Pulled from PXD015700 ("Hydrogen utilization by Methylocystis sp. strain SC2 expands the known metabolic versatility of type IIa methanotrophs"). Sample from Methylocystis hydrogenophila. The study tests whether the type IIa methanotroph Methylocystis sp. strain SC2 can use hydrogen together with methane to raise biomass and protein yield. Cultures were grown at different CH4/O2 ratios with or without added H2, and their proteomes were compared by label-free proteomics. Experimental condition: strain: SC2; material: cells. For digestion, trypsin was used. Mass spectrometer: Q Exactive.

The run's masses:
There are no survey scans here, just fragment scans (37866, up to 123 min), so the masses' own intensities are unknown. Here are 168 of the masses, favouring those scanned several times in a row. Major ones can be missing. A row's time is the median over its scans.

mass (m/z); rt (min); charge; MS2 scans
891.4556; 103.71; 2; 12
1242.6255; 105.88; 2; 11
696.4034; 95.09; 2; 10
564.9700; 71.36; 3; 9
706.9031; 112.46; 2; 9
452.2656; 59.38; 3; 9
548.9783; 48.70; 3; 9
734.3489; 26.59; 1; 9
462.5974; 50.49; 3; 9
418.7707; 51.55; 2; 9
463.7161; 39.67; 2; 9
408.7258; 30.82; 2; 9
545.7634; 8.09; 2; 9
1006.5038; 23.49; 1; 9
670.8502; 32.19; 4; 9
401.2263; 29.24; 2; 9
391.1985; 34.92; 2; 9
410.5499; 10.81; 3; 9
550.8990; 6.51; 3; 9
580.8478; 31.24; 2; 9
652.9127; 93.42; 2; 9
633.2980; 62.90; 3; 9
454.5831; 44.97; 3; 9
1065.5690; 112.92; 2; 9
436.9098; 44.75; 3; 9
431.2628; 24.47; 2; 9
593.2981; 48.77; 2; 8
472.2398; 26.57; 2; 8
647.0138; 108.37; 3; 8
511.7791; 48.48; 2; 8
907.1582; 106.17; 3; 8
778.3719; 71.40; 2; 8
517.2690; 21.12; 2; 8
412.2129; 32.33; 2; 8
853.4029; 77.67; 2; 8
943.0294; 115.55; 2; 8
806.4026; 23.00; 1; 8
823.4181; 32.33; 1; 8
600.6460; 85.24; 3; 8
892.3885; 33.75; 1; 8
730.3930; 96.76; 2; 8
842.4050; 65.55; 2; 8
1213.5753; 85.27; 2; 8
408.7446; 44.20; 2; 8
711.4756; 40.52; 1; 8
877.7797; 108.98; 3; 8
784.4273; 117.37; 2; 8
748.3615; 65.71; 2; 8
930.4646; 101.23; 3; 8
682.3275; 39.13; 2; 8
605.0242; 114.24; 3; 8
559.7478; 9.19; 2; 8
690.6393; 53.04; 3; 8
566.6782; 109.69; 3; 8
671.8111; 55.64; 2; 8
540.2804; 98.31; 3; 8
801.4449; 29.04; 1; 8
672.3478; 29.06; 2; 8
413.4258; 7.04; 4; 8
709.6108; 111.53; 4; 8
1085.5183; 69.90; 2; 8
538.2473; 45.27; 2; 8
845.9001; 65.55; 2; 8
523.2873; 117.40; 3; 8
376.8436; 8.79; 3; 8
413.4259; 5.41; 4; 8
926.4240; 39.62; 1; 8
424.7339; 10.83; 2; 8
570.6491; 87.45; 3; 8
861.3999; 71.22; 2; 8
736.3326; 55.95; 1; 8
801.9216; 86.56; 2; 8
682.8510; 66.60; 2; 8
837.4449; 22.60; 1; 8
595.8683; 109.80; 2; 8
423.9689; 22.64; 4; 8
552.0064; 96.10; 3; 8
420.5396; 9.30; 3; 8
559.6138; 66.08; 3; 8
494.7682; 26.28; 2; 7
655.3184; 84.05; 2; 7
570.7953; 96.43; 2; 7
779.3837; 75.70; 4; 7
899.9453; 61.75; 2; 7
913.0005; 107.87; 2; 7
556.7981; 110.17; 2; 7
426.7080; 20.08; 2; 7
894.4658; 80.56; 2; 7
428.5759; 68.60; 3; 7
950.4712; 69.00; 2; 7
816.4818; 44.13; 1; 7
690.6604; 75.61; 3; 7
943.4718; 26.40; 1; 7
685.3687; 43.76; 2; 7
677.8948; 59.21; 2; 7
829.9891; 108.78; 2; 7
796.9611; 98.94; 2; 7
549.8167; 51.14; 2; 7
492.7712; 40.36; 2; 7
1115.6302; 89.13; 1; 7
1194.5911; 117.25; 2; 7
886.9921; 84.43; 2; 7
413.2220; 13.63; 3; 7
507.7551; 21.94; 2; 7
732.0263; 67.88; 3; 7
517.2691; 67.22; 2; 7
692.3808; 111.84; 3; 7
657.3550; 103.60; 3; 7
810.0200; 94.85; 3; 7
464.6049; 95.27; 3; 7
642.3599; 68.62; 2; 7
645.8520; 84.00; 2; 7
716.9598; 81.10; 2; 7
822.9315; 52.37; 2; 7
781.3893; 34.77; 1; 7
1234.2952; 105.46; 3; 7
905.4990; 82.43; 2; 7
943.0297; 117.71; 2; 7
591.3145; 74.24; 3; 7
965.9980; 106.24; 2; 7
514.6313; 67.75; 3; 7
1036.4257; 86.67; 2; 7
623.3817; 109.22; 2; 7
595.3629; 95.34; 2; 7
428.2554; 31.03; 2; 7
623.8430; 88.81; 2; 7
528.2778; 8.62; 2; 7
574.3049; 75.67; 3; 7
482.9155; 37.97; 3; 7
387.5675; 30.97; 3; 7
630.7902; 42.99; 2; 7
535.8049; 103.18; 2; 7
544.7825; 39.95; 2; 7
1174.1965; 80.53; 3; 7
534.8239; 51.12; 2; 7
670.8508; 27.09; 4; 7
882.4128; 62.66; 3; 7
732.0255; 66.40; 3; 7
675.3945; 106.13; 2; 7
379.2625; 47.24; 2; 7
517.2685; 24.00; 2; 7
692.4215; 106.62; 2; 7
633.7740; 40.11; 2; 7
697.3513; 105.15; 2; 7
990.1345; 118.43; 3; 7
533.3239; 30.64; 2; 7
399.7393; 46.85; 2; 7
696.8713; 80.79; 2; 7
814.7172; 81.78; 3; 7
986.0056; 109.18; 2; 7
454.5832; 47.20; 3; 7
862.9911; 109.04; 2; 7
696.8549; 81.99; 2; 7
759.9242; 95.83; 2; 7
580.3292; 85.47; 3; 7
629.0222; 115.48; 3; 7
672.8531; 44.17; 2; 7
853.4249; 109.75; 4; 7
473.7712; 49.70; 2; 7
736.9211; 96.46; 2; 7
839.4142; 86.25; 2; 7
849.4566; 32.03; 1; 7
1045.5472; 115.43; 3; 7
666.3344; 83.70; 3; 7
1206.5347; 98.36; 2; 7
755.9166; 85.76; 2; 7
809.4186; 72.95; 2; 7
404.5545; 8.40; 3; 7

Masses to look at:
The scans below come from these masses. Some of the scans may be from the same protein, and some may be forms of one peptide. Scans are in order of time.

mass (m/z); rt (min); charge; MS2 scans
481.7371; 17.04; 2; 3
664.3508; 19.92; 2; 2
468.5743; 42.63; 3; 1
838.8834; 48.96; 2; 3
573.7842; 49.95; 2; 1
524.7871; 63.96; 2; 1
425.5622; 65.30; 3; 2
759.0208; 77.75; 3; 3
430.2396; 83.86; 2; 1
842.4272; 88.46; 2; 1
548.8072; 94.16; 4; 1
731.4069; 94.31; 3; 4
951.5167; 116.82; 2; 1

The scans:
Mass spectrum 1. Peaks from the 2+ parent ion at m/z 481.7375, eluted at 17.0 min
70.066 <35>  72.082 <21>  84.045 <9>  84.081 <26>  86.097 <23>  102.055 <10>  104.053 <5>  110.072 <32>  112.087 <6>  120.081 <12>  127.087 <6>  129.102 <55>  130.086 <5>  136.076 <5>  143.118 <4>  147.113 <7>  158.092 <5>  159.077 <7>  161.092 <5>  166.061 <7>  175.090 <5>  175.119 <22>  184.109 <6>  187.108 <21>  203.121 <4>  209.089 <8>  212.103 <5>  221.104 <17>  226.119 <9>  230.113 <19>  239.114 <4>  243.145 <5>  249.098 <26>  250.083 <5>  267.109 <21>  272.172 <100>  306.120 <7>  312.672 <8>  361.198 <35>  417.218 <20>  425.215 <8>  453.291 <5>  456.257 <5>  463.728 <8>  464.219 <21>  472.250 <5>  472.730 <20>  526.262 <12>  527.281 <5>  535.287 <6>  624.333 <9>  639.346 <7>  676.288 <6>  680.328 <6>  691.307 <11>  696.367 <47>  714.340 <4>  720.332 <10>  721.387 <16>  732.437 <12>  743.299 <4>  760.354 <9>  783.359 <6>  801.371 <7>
Interpretation: EHGLTYSR [0.99]
From: Large ribosomal subunit protein bL20 (rplT, A0A3G8M5S3, Methylocystis rosea)
Annotation: 175.12 is y1, 425.22 is y3, 526.26 is y4, 639.35 is y5, 696.37 is y6, 417.22 is y7^2+, 267.11 is b2, 158.09 is y1-NH3, 249.10 is b2-H2O, 306.12 is b3-H2O, 102.06 is a1, 239.11 is a2, 472.73 is parent-H2O^2+, 84.05 is imm. E-H2O, 86.10 is imm. L/I, 110.07 is imm. H, 112.09 is imm. R-NH3, 136.08 is imm. Y

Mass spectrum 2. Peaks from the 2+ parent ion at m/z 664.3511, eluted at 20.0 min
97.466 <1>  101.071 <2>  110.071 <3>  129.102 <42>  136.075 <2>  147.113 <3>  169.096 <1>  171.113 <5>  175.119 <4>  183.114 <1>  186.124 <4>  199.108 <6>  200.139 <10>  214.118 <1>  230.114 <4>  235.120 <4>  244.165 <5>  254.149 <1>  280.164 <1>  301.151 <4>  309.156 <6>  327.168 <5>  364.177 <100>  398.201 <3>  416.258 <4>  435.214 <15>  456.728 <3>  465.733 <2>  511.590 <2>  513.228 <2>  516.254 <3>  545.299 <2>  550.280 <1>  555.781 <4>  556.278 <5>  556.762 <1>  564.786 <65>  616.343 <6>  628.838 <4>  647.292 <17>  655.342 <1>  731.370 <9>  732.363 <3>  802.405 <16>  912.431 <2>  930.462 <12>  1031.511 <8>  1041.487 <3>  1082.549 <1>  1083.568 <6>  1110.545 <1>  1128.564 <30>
Interpretation: AKPTQADAEAAVR [0.99]
From: GTP cyclohydrolase 1 (folE, A0ABX6EK81, Methylocystis rosea)
Annotation: 175.12 is y1, 416.26 is y4, 545.30 is y5, 616.34 is y6, 731.37 is y7, 802.41 is y8, 930.46 is y9, 465.73 is y9^2+, 1031.51 is y10, 516.25 is y10^2+, 1128.56 is y11, 564.79 is y11^2+, 628.84 is y12^2+, 200.14 is b2, 912.43 is b9, 456.73 is b9^2+, 1110.55 is y11-H2O, 555.78 is y11-H2O^2+, 556.28 is y11-NH3^2+, 183.11 is b2-NH3, 280.16 is b3-NH3, 655.34 is parent-H2O^2+, 171.11 is internal-AV, 199.11 is internal-PT, 230.11 is internal-TQ, 301.15 is internal-TQA, 309.16 is internal-PTQ-H2O, 327.17 is internal-PTQ, 398.20 is internal-PTQA, 513.23 is internal-PTQAD, 101.07 is imm. Q

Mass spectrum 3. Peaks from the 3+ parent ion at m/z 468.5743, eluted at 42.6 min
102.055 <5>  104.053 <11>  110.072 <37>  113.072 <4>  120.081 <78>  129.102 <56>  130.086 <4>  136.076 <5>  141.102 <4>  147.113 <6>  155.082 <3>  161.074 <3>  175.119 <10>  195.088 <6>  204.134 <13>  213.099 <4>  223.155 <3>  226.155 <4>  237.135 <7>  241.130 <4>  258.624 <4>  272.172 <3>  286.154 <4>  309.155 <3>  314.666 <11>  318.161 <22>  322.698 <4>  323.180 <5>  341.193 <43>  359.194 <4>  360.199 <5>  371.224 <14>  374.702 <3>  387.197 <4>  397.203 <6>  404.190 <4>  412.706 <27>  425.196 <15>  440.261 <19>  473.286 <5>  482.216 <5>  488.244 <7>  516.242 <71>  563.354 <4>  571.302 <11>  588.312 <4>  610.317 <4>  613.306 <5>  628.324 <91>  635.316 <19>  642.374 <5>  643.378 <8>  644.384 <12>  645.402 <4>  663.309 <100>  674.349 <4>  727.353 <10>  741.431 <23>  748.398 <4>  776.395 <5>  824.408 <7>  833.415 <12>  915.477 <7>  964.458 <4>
Interpretation: TREEFLGMVHGK [0.99]
From: GTP cyclohydrolase 1 (folE, A0ABX6EK81, Methylocystis rosea)
Annotation: 147.11 is y1, 204.13 is y2, 341.19 is y3, 440.26 is y4, 571.30 is y5, 286.15 is y5^2+, 628.32 is y6, 314.67 is y6^2+, 387.20 is b3, 516.24 is b4, 258.62 is b4^2+, 663.31 is b5, 776.40 is b6, 833.42 is b7, 964.46 is b8, 129.10 is y1-H2O, 130.09 is y1-NH3, 323.18 is y3-H2O, 241.13 is b2-NH3, 488.24 is a4, 635.32 is a5, 748.40 is a6, 195.09 is internal-HG, 237.14 is internal-VH, 425.20 is internal-GMVH, 102.06 is imm. E, 104.05 is imm. M, 110.07 is imm. H, 120.08 is imm. F

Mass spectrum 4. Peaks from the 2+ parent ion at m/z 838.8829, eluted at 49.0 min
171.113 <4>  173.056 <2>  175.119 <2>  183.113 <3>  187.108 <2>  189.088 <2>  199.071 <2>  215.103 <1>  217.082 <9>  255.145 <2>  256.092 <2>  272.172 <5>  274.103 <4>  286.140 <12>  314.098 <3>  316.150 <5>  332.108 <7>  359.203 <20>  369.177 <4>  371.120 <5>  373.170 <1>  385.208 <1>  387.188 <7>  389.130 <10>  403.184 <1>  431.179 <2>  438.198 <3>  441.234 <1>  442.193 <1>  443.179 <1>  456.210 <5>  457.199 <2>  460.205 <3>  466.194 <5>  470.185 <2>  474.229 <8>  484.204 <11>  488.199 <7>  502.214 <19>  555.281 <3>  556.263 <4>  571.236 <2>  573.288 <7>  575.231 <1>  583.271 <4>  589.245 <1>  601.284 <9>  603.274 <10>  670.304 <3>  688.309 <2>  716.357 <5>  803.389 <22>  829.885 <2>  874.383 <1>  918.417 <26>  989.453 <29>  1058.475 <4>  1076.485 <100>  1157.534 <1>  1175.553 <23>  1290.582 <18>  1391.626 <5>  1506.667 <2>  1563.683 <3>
Interpretation: not identified

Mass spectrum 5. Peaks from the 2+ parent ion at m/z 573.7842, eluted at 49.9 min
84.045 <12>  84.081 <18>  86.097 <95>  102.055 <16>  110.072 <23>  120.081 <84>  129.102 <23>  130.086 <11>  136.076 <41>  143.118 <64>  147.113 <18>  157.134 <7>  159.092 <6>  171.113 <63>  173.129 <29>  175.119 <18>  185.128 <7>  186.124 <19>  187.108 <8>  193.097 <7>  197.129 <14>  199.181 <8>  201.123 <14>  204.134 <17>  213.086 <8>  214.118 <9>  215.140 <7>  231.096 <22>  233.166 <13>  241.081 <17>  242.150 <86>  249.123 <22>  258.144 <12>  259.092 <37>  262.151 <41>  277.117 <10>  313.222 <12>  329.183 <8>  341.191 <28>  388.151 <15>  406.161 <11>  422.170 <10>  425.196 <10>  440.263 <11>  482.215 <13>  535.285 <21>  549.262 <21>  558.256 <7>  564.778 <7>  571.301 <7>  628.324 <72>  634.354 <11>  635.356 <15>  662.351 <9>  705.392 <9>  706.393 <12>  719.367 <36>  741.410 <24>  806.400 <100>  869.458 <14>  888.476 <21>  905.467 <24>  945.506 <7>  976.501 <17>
Against scan 3, the neutral mass is about 257.15 Da lighter. Recurring here: scan 3's y1, y2, y3, y4, y5 and y6. Shifted by that mass: that scan's b4 to 259.09 (b2 here), b5 to 406.16 (b3 here).
Interpretation: EEFLGMVHGK [0.99]
From: GTP cyclohydrolase 1 (folE, A0ABX6EK81, Methylocystis rosea)
Annotation: 147.11 is y1, 204.13 is y2, 341.19 is y3, 440.26 is y4, 571.30 is y5, 628.32 is y6, 741.41 is y7, 888.48 is y8, 259.09 is b2, 406.16 is b3, 129.10 is y1-H2O, 130.09 is y1-NH3, 186.12 is y2-H2O, 187.11 is y2-NH3, 241.08 is b2-H2O, 388.15 is b3-H2O, 558.26 is b5-H2O, 102.06 is a1, 231.10 is a2, 564.78 is parent-H2O^2+, 425.20 is internal-GMVH, 84.05 is imm. E-H2O, 84.08 is imm. K-NH3, 86.10 is imm. L/I, 110.07 is imm. H, 120.08 is imm. F
Probable co-eluting peptide: GLAVSGLTADSR [z=2] - 171.11 is b2, 175.12 is y1, 242.15 is b3, 262.15 is y2, 549.26 is y5, 662.35 is y6, 719.37 is y7, 806.40 is y8, 905.47 is y9, 976.50 is y10

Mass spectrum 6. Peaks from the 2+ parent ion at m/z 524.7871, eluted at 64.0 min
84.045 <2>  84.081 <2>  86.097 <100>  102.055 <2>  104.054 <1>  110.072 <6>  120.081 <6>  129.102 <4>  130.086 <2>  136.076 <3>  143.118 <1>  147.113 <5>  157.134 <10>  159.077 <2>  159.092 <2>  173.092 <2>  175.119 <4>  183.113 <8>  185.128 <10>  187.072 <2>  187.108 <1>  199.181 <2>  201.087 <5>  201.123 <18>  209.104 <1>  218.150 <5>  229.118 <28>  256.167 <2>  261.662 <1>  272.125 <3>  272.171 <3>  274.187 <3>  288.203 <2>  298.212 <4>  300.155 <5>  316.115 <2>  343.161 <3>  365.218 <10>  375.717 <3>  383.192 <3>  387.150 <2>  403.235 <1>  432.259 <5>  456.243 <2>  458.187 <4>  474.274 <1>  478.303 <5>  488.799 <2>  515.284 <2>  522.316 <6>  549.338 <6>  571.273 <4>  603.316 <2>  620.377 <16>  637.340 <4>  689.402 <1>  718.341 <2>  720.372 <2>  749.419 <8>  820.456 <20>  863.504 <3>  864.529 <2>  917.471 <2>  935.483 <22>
Interpretation: IDAEAALFAK [0.99]
From: Enoyl-CoA hydratase (F7D13_11135, A0ABX6EIQ5, Methylocystis rosea)
Annotation: 147.11 is y1, 218.15 is y2, 365.22 is y3, 478.30 is y4, 549.34 is y5, 620.38 is y6, 749.42 is y7, 820.46 is y8, 935.48 is y9, 229.12 is b2, 300.16 is b3, 571.27 is b6, 129.10 is y1-H2O, 130.09 is y1-NH3, 917.47 is y9-H2O, 201.12 is a2, 157.13 is internal-AL-CO, 159.08 is internal-DA-CO, 173.09 is internal-AE-CO, 185.13 is internal-AL, 187.07 is internal-DA, 201.09 is internal-AE, 256.17 is internal-AAL, 272.13 is internal-AEA, 316.12 is internal-DAE, 343.16 is internal-AEAA, 387.15 is internal-DAEA, 403.24 is internal-AALF, 84.05 is imm. E-H2O, 84.08 is imm. K-NH3, 86.10 is imm. L/I, 102.06 is imm. E, 120.08 is imm. F

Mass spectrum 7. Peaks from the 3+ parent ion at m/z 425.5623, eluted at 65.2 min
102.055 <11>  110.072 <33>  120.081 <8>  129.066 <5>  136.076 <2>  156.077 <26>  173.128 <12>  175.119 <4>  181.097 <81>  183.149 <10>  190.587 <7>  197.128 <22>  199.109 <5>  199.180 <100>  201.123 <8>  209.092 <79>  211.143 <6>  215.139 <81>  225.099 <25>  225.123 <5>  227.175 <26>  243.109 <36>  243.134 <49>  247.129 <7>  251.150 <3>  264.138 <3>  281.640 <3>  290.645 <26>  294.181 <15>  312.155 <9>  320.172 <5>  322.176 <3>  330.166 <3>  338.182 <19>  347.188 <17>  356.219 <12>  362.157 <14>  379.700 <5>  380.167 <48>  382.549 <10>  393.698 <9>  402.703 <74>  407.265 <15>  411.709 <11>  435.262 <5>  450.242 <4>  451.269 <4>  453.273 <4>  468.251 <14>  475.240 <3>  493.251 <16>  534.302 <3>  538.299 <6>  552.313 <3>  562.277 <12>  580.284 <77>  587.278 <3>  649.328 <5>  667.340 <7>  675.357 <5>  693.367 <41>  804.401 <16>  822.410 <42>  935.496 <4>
Interpretation: EPLIEISLHSH [0.99]
From: Copper resistance protein CopD (EHO51_08585, A0A3G8M6N1, Methylocystis rosea)
Annotation: 156.08 is y1, 243.11 is y2, 380.17 is y3, 190.59 is y3^2+, 493.25 is y4, 247.13 is y4^2+, 580.28 is y5, 290.65 is y5^2+, 693.37 is y6, 347.19 is y6^2+, 822.41 is y7, 411.71 is y7^2+, 935.50 is y8, 468.25 is y8^2+, 382.55 is y10^3+, 453.27 is b4, 225.10 is y2-H2O, 362.16 is y3-H2O, 475.24 is y4-H2O, 562.28 is y5-H2O, 281.64 is y5-H2O^2+, 675.36 is y6-H2O, 338.18 is y6-H2O^2+, 804.40 is y7-H2O, 402.70 is y7-H2O^2+, 209.09 is b2-H2O, 322.18 is b3-H2O, 435.26 is b4-H2O, 102.06 is a1, 199.11 is a2, 173.13 is internal-IS-CO, 183.15 is internal-PL-CO, 199.18 is internal-LI-CO, 201.12 is internal-IS, 211.14 is internal-PL, 215.14 is internal-IE-CO, 225.12 is internal-IE-H2O, 227.18 is internal-LI, 243.13 is internal-IE, 251.15 is internal-LH, 312.16 is internal-EIS-H2O, 330.17 is internal-EIS, 356.22 is internal-LIE, 451.27 is internal-ISLH, 110.07 is imm. H

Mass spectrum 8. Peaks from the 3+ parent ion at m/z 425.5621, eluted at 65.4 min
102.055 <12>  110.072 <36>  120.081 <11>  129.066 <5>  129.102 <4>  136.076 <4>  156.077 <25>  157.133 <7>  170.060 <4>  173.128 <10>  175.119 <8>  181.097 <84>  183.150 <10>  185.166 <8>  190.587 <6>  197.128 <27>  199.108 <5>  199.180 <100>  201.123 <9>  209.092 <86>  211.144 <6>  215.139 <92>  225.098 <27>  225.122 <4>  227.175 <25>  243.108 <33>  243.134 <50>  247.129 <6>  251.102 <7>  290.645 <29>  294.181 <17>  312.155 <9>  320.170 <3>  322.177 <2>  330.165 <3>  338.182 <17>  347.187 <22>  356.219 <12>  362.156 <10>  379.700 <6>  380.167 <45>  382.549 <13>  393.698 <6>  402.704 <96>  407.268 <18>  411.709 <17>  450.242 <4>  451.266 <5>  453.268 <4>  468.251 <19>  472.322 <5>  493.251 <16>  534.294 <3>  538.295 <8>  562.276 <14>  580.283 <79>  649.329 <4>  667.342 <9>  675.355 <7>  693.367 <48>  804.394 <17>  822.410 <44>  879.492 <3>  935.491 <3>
Same precursor as scan 7 and at about the same time. Shared peaks include that scan's y5^2+, y6, y6^2+, y7, y7^2+, y8, y8^2+ and y10^3+.
Interpretation: EPLIEISLHSH [0.99]
From: Copper resistance protein CopD (EHO51_08585, A0A3G8M6N1, Methylocystis rosea)
Annotation: 156.08 is y1, 243.11 is y2, 380.17 is y3, 190.59 is y3^2+, 493.25 is y4, 247.13 is y4^2+, 580.28 is y5, 290.65 is y5^2+, 693.37 is y6, 347.19 is y6^2+, 822.41 is y7, 411.71 is y7^2+, 935.49 is y8, 468.25 is y8^2+, 382.55 is y10^3+, 453.27 is b4, 225.10 is y2-H2O, 362.16 is y3-H2O, 562.28 is y5-H2O, 675.36 is y6-H2O, 338.18 is y6-H2O^2+, 804.39 is y7-H2O, 402.70 is y7-H2O^2+, 209.09 is b2-H2O, 322.18 is b3-H2O, 102.06 is a1, 199.11 is a2, 173.13 is internal-IS-CO, 183.15 is internal-PL-CO, 199.18 is internal-LI-CO, 201.12 is internal-IS, 211.14 is internal-PL, 215.14 is internal-IE-CO, 225.12 is internal-IE-H2O, 227.18 is internal-LI, 243.13 is internal-IE, 312.16 is internal-EIS-H2O, 330.17 is internal-EIS, 356.22 is internal-LIE, 451.27 is internal-ISLH, 110.07 is imm. H

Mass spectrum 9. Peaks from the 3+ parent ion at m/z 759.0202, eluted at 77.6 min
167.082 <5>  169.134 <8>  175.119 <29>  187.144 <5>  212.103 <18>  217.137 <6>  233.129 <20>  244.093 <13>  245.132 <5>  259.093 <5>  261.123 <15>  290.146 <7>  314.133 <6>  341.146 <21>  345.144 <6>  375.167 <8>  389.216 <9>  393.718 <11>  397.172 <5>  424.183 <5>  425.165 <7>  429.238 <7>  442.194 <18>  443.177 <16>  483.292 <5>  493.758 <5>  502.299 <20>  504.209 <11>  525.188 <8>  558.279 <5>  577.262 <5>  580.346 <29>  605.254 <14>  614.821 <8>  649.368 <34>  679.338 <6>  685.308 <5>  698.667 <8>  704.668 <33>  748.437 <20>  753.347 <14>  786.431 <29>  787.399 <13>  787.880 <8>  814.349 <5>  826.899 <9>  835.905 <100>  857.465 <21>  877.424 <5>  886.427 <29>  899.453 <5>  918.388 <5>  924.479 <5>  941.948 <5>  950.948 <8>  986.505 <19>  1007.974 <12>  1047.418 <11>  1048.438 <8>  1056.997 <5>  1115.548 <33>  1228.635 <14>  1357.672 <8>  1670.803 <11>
Interpretation: YPNETPSEEIEEAHFLVDR [0.99]
From: Copper resistance protein CopD (EHO51_08585, A0A3G8M6N1, Methylocystis rosea)
Annotation: 175.12 is y1, 290.15 is y2, 389.22 is y3, 502.30 is y4, 649.37 is y5, 786.43 is y6, 393.72 is y6^2+, 857.47 is y7, 429.24 is y7^2+, 986.51 is y8, 493.76 is y8^2+, 1115.55 is y9, 558.28 is y9^2+, 1228.64 is y10, 614.82 is y10^2+, 1357.67 is y11, 679.34 is y11^2+, 1670.80 is y14, 835.91 is y14^2+, 886.43 is y15^2+, 950.95 is y16^2+, 1007.97 is y17^2+, 704.67 is y18^3+, 261.12 is b2, 375.17 is b3, 504.21 is b4, 605.25 is b5, 918.39 is b8, 1047.42 is b9, 826.90 is y14-H2O^2+, 877.42 is y15-H2O^2+, 941.95 is y16-H2O^2+, 233.13 is a2, 577.26 is a5, 753.35 is parent-NH3^3+, 212.10 is internal-PN, 244.09 is internal-NE, 259.09 is internal-EE, 314.13 is internal-PSE, 341.15 is internal-PNE, 345.14 is internal-NET, 442.19 is internal-PNET, 443.18 is internal-PSEE, 685.31 is internal-PSEEIE

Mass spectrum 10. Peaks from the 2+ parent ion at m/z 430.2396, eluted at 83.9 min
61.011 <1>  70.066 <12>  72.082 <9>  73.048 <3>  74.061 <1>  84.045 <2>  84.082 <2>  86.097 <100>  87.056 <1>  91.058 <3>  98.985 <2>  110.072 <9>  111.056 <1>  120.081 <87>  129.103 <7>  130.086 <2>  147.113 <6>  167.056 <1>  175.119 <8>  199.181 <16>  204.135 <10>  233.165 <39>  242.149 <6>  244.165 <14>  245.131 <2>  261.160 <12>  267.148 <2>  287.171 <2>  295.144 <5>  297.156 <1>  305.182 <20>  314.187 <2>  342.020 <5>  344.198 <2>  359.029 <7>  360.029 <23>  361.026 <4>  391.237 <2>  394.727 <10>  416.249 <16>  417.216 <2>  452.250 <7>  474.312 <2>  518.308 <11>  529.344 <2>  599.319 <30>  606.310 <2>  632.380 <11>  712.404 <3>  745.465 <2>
Interpretation: FLFFTGK [0.99]
From: Arsenical pump-driving ATPase (LMG27198_24100, A0A9W6GUM4, Methylocystis echinoides)
Annotation: 147.11 is y1, 204.14 is y2, 305.18 is y3, 452.25 is y4, 599.32 is y5, 712.40 is y6, 261.16 is b2, 129.10 is y1-H2O, 130.09 is y1-NH3, 287.17 is y3-H2O, 233.17 is a2, 267.15 is internal-FF-CO, 295.14 is internal-FF, 74.06 is imm. T, 84.08 is imm. K-NH3, 86.10 is imm. L/I, 120.08 is imm. F

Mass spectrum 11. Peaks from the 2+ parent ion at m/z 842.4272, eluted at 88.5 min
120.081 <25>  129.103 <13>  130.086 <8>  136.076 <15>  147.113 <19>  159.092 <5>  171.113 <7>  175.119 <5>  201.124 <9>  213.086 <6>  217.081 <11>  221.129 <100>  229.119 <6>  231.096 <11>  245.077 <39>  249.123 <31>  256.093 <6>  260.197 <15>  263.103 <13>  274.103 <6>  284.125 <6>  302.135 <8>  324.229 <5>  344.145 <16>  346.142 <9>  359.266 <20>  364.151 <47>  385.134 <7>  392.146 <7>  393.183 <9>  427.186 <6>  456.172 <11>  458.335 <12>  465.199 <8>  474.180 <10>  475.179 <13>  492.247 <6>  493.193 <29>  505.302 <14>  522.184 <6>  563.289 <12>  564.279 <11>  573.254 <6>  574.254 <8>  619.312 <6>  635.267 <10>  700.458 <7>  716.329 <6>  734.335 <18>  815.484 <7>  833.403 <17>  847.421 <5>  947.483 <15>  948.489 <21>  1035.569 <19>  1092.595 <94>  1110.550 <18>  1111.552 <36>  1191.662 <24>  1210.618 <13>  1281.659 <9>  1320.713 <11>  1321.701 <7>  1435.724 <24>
Interpretation: TFDEVGGYDELVVLK [0.99]
From: GTP cyclohydrolase 1 (folE, A0ABX6EK81, Methylocystis rosea)
Annotation: 147.11 is y1, 260.20 is y2, 359.27 is y3, 458.34 is y4, 700.46 is y6, 815.48 is y7, 1035.57 is y9, 1092.60 is y10, 1191.66 is y11, 1320.71 is y12, 1435.72 is y13, 249.12 is b2, 364.15 is b3, 493.19 is b4, 129.10 is y1-H2O, 130.09 is y1-NH3, 346.14 is b3-H2O, 475.18 is b4-H2O, 574.25 is b5-H2O, 221.13 is a2, 465.20 is a4, 201.12 is internal-EV-CO, 217.08 is internal-DE-CO, 229.12 is internal-EV, 245.08 is internal-DE, 263.10 is internal-FD, 344.15 is internal-DEV, 392.15 is internal-FDE, 120.08 is imm. F, 136.08 is imm. Y

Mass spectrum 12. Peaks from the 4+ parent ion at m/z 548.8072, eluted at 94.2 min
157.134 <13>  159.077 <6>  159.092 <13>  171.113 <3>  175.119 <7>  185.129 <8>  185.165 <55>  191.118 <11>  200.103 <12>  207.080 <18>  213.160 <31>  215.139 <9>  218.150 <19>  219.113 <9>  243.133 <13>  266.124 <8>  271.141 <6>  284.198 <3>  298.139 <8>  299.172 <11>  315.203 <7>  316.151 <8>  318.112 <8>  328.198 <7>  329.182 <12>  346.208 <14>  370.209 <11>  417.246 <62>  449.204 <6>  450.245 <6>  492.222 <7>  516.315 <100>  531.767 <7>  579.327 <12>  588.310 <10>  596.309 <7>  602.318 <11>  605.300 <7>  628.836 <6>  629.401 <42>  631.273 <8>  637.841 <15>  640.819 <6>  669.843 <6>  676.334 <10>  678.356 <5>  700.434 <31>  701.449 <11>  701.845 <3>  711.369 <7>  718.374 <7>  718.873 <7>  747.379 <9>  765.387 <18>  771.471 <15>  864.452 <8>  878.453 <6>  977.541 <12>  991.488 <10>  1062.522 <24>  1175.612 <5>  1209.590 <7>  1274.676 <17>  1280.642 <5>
Interpretation: VLSDLAIHQPEAFAAIVAQAK [0.99]
From: Large ribosomal subunit protein bL20 (rplT, A0A3G8M5S3, Methylocystis rosea)
Annotation: 218.15 is y2, 346.21 is y3, 417.25 is y4, 516.32 is y5, 629.40 is y6, 315.20 is y6^2+, 700.43 is y7, 771.47 is y8, 213.16 is b2, 977.54 is b9, 602.32 is b11^2+, 1274.68 is b12, 637.84 is b12^2+, 711.37 is b13^2+, 328.20 is y3-H2O, 329.18 is y3-NH3, 628.84 is b12-H2O^2+, 185.17 is a2, 157.13 is internal-LA-CO, 171.11 is internal-VA, 185.13 is internal-LA, 191.12 is internal-AF-CO, 200.10 is internal-AQ, 219.11 is internal-AF, 266.12 is internal-HQ, 271.14 is internal-AQA, 284.20 is internal-AIV, 298.14 is internal-PEA, 299.17 is internal-VAQ, 316.15 is internal-LSD, 370.21 is internal-VAQA, 450.25 is internal-AIHQ, 492.22 is internal-HQPE

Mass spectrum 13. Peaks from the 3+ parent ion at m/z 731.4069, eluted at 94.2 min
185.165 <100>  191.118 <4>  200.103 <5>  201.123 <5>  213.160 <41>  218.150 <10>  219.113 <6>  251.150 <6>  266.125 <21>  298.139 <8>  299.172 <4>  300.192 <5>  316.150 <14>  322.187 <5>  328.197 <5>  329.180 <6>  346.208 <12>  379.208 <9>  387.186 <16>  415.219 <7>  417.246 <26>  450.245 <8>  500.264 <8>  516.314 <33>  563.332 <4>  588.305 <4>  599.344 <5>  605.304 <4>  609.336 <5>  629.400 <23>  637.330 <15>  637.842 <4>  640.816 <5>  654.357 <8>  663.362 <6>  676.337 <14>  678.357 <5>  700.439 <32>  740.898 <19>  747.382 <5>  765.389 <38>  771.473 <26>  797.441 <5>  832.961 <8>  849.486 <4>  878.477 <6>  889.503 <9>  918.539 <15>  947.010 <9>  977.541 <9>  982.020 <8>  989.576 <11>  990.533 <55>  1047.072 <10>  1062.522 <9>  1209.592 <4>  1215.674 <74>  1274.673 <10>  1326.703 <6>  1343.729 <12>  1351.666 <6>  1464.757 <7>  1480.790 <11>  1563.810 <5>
The same neutral mass as scan 12, at another charge and at about the same time. Recurring here: scan 12's b12^2+, y2, y3, y4, y5, y6, y7 and y8.
Interpretation: VLSDLAIHQPEAFAAIVAQAK [0.99]
From: Large ribosomal subunit protein bL20 (rplT, A0A3G8M5S3, Methylocystis rosea)
Annotation: 218.15 is y2, 346.21 is y3, 417.25 is y4, 516.31 is y5, 629.40 is y6, 700.44 is y7, 771.47 is y8, 918.54 is y9, 989.58 is y10, 1215.67 is y12, 1343.73 is y13, 1480.79 is y14, 740.90 is y14^2+, 797.44 is y15^2+, 832.96 is y16^2+, 889.50 is y17^2+, 947.01 is y18^2+, 990.53 is y19^2+, 1047.07 is y20^2+, 213.16 is b2, 300.19 is b3, 415.22 is b4, 599.34 is b6, 849.49 is b8, 977.54 is b9, 1274.67 is b12, 637.84 is b12^2+, 1563.81 is b15, 201.12 is y2-NH3, 328.20 is y3-H2O, 329.18 is y3-NH3, 1326.70 is y13-NH3, 663.36 is y13-H2O^2+, 982.02 is y19-NH3^2+, 185.17 is a2, 191.12 is internal-AF-CO, 200.10 is internal-AQ, 219.11 is internal-AF, 251.15 is internal-IH, 266.13 is internal-HQ, 298.14 is internal-PEA, 299.17 is internal-VAQ, 316.15 is internal-LSD, 322.19 is internal-AIH, 379.21 is internal-IHQ, 387.19 is internal-SDLA, 450.25 is internal-AIHQ

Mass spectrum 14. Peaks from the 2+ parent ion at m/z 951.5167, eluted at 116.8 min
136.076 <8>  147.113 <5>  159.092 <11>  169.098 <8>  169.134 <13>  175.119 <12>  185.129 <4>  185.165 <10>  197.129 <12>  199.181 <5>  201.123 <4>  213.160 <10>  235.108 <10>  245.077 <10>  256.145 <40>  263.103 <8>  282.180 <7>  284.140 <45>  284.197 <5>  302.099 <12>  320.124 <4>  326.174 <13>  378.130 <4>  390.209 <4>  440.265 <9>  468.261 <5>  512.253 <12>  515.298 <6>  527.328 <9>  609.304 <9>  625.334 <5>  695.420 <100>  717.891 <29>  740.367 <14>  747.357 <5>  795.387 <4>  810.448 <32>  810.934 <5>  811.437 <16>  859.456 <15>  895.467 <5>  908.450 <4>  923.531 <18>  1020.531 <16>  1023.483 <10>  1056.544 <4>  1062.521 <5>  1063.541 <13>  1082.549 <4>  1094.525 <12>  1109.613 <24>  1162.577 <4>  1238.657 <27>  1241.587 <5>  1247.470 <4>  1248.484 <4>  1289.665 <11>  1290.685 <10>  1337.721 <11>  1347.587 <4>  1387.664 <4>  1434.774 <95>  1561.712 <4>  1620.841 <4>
Interpretation: LAPWPVEWIDPAPAIAR [0.99]
From: Glutamate racemase (murI, A0ABX6ELX8, Methylocystis rosea)
Annotation: 175.12 is y1, 527.33 is y5, 695.42 is y7, 810.45 is y8, 923.53 is y9, 1109.61 is y10, 1238.66 is y11, 1337.72 is y12, 1434.77 is y13, 717.89 is y13^2+, 1620.84 is y14, 810.93 is y14^2+, 859.46 is y15^2+, 185.13 is b2, 282.18 is b3, 468.26 is b4, 440.27 is a4, 169.10 is internal-AP, 169.13 is internal-PV-CO, 197.13 is internal-PV, 256.15 is internal-PW-CO, 284.14 is internal-PW, 512.25 is internal-WPVE, 609.30 is internal-PWPVE, 625.33 is internal-PVEWI, 740.37 is internal-PVEWID, 795.39 is internal-PWPVEW, 159.09 is imm. W

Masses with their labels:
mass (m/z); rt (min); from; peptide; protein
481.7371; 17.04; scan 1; EHGLTYSR; rplT
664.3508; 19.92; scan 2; AKPTQADAEAAVR; folE
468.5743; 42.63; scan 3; TREEFLGMVHGK; folE
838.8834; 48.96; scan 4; not assigned; -
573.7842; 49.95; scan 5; EEFLGMVHGK; folE
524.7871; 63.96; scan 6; IDAEAALFAK; Enoyl-CoA hydratase (A0ABX6EIQ5)
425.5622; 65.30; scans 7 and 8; EPLIEISLHSH; Copper resistance protein CopD (A0A3G8M6N1)
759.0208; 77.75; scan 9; YPNETPSEEIEEAHFLVDR; Copper resistance protein CopD (A0A3G8M6N1)
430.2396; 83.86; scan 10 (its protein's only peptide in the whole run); FLFFTGK; Arsenical pump-driving ATPase (A0A9W6GUM4) (rests on one peptide)
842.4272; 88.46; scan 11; TFDEVGGYDELVVLK; folE
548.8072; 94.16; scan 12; VLSDLAIHQPEAFAAIVAQAK; rplT
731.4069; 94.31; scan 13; VLSDLAIHQPEAFAAIVAQAK; rplT
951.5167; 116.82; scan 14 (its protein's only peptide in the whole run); LAPWPVEWIDPAPAIAR; murI (rests on one peptide)

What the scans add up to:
- Scans 1, 12 and 13: 2 peptides of Large ribosomal subunit protein bL20 (rplT, A0A3G8M5S3, Methylocystis rosea). These scans cover residues 71-78 and 94-114 of its 121 residues.
- Scans 2, 3, 5 and 11: 4 peptides of GTP cyclohydrolase 1 (folE, A0ABX6EK81, Methylocystis rosea). These scans cover residues 2-14, 58-72 and 179-190 of its 190 residues.
- Scans 7, 8 and 9: 2 peptides of Copper resistance protein CopD (EHO51_08585, A0A3G8M6N1, Methylocystis rosea). These scans cover residues 582-600 and 631-641 of its 641 residues.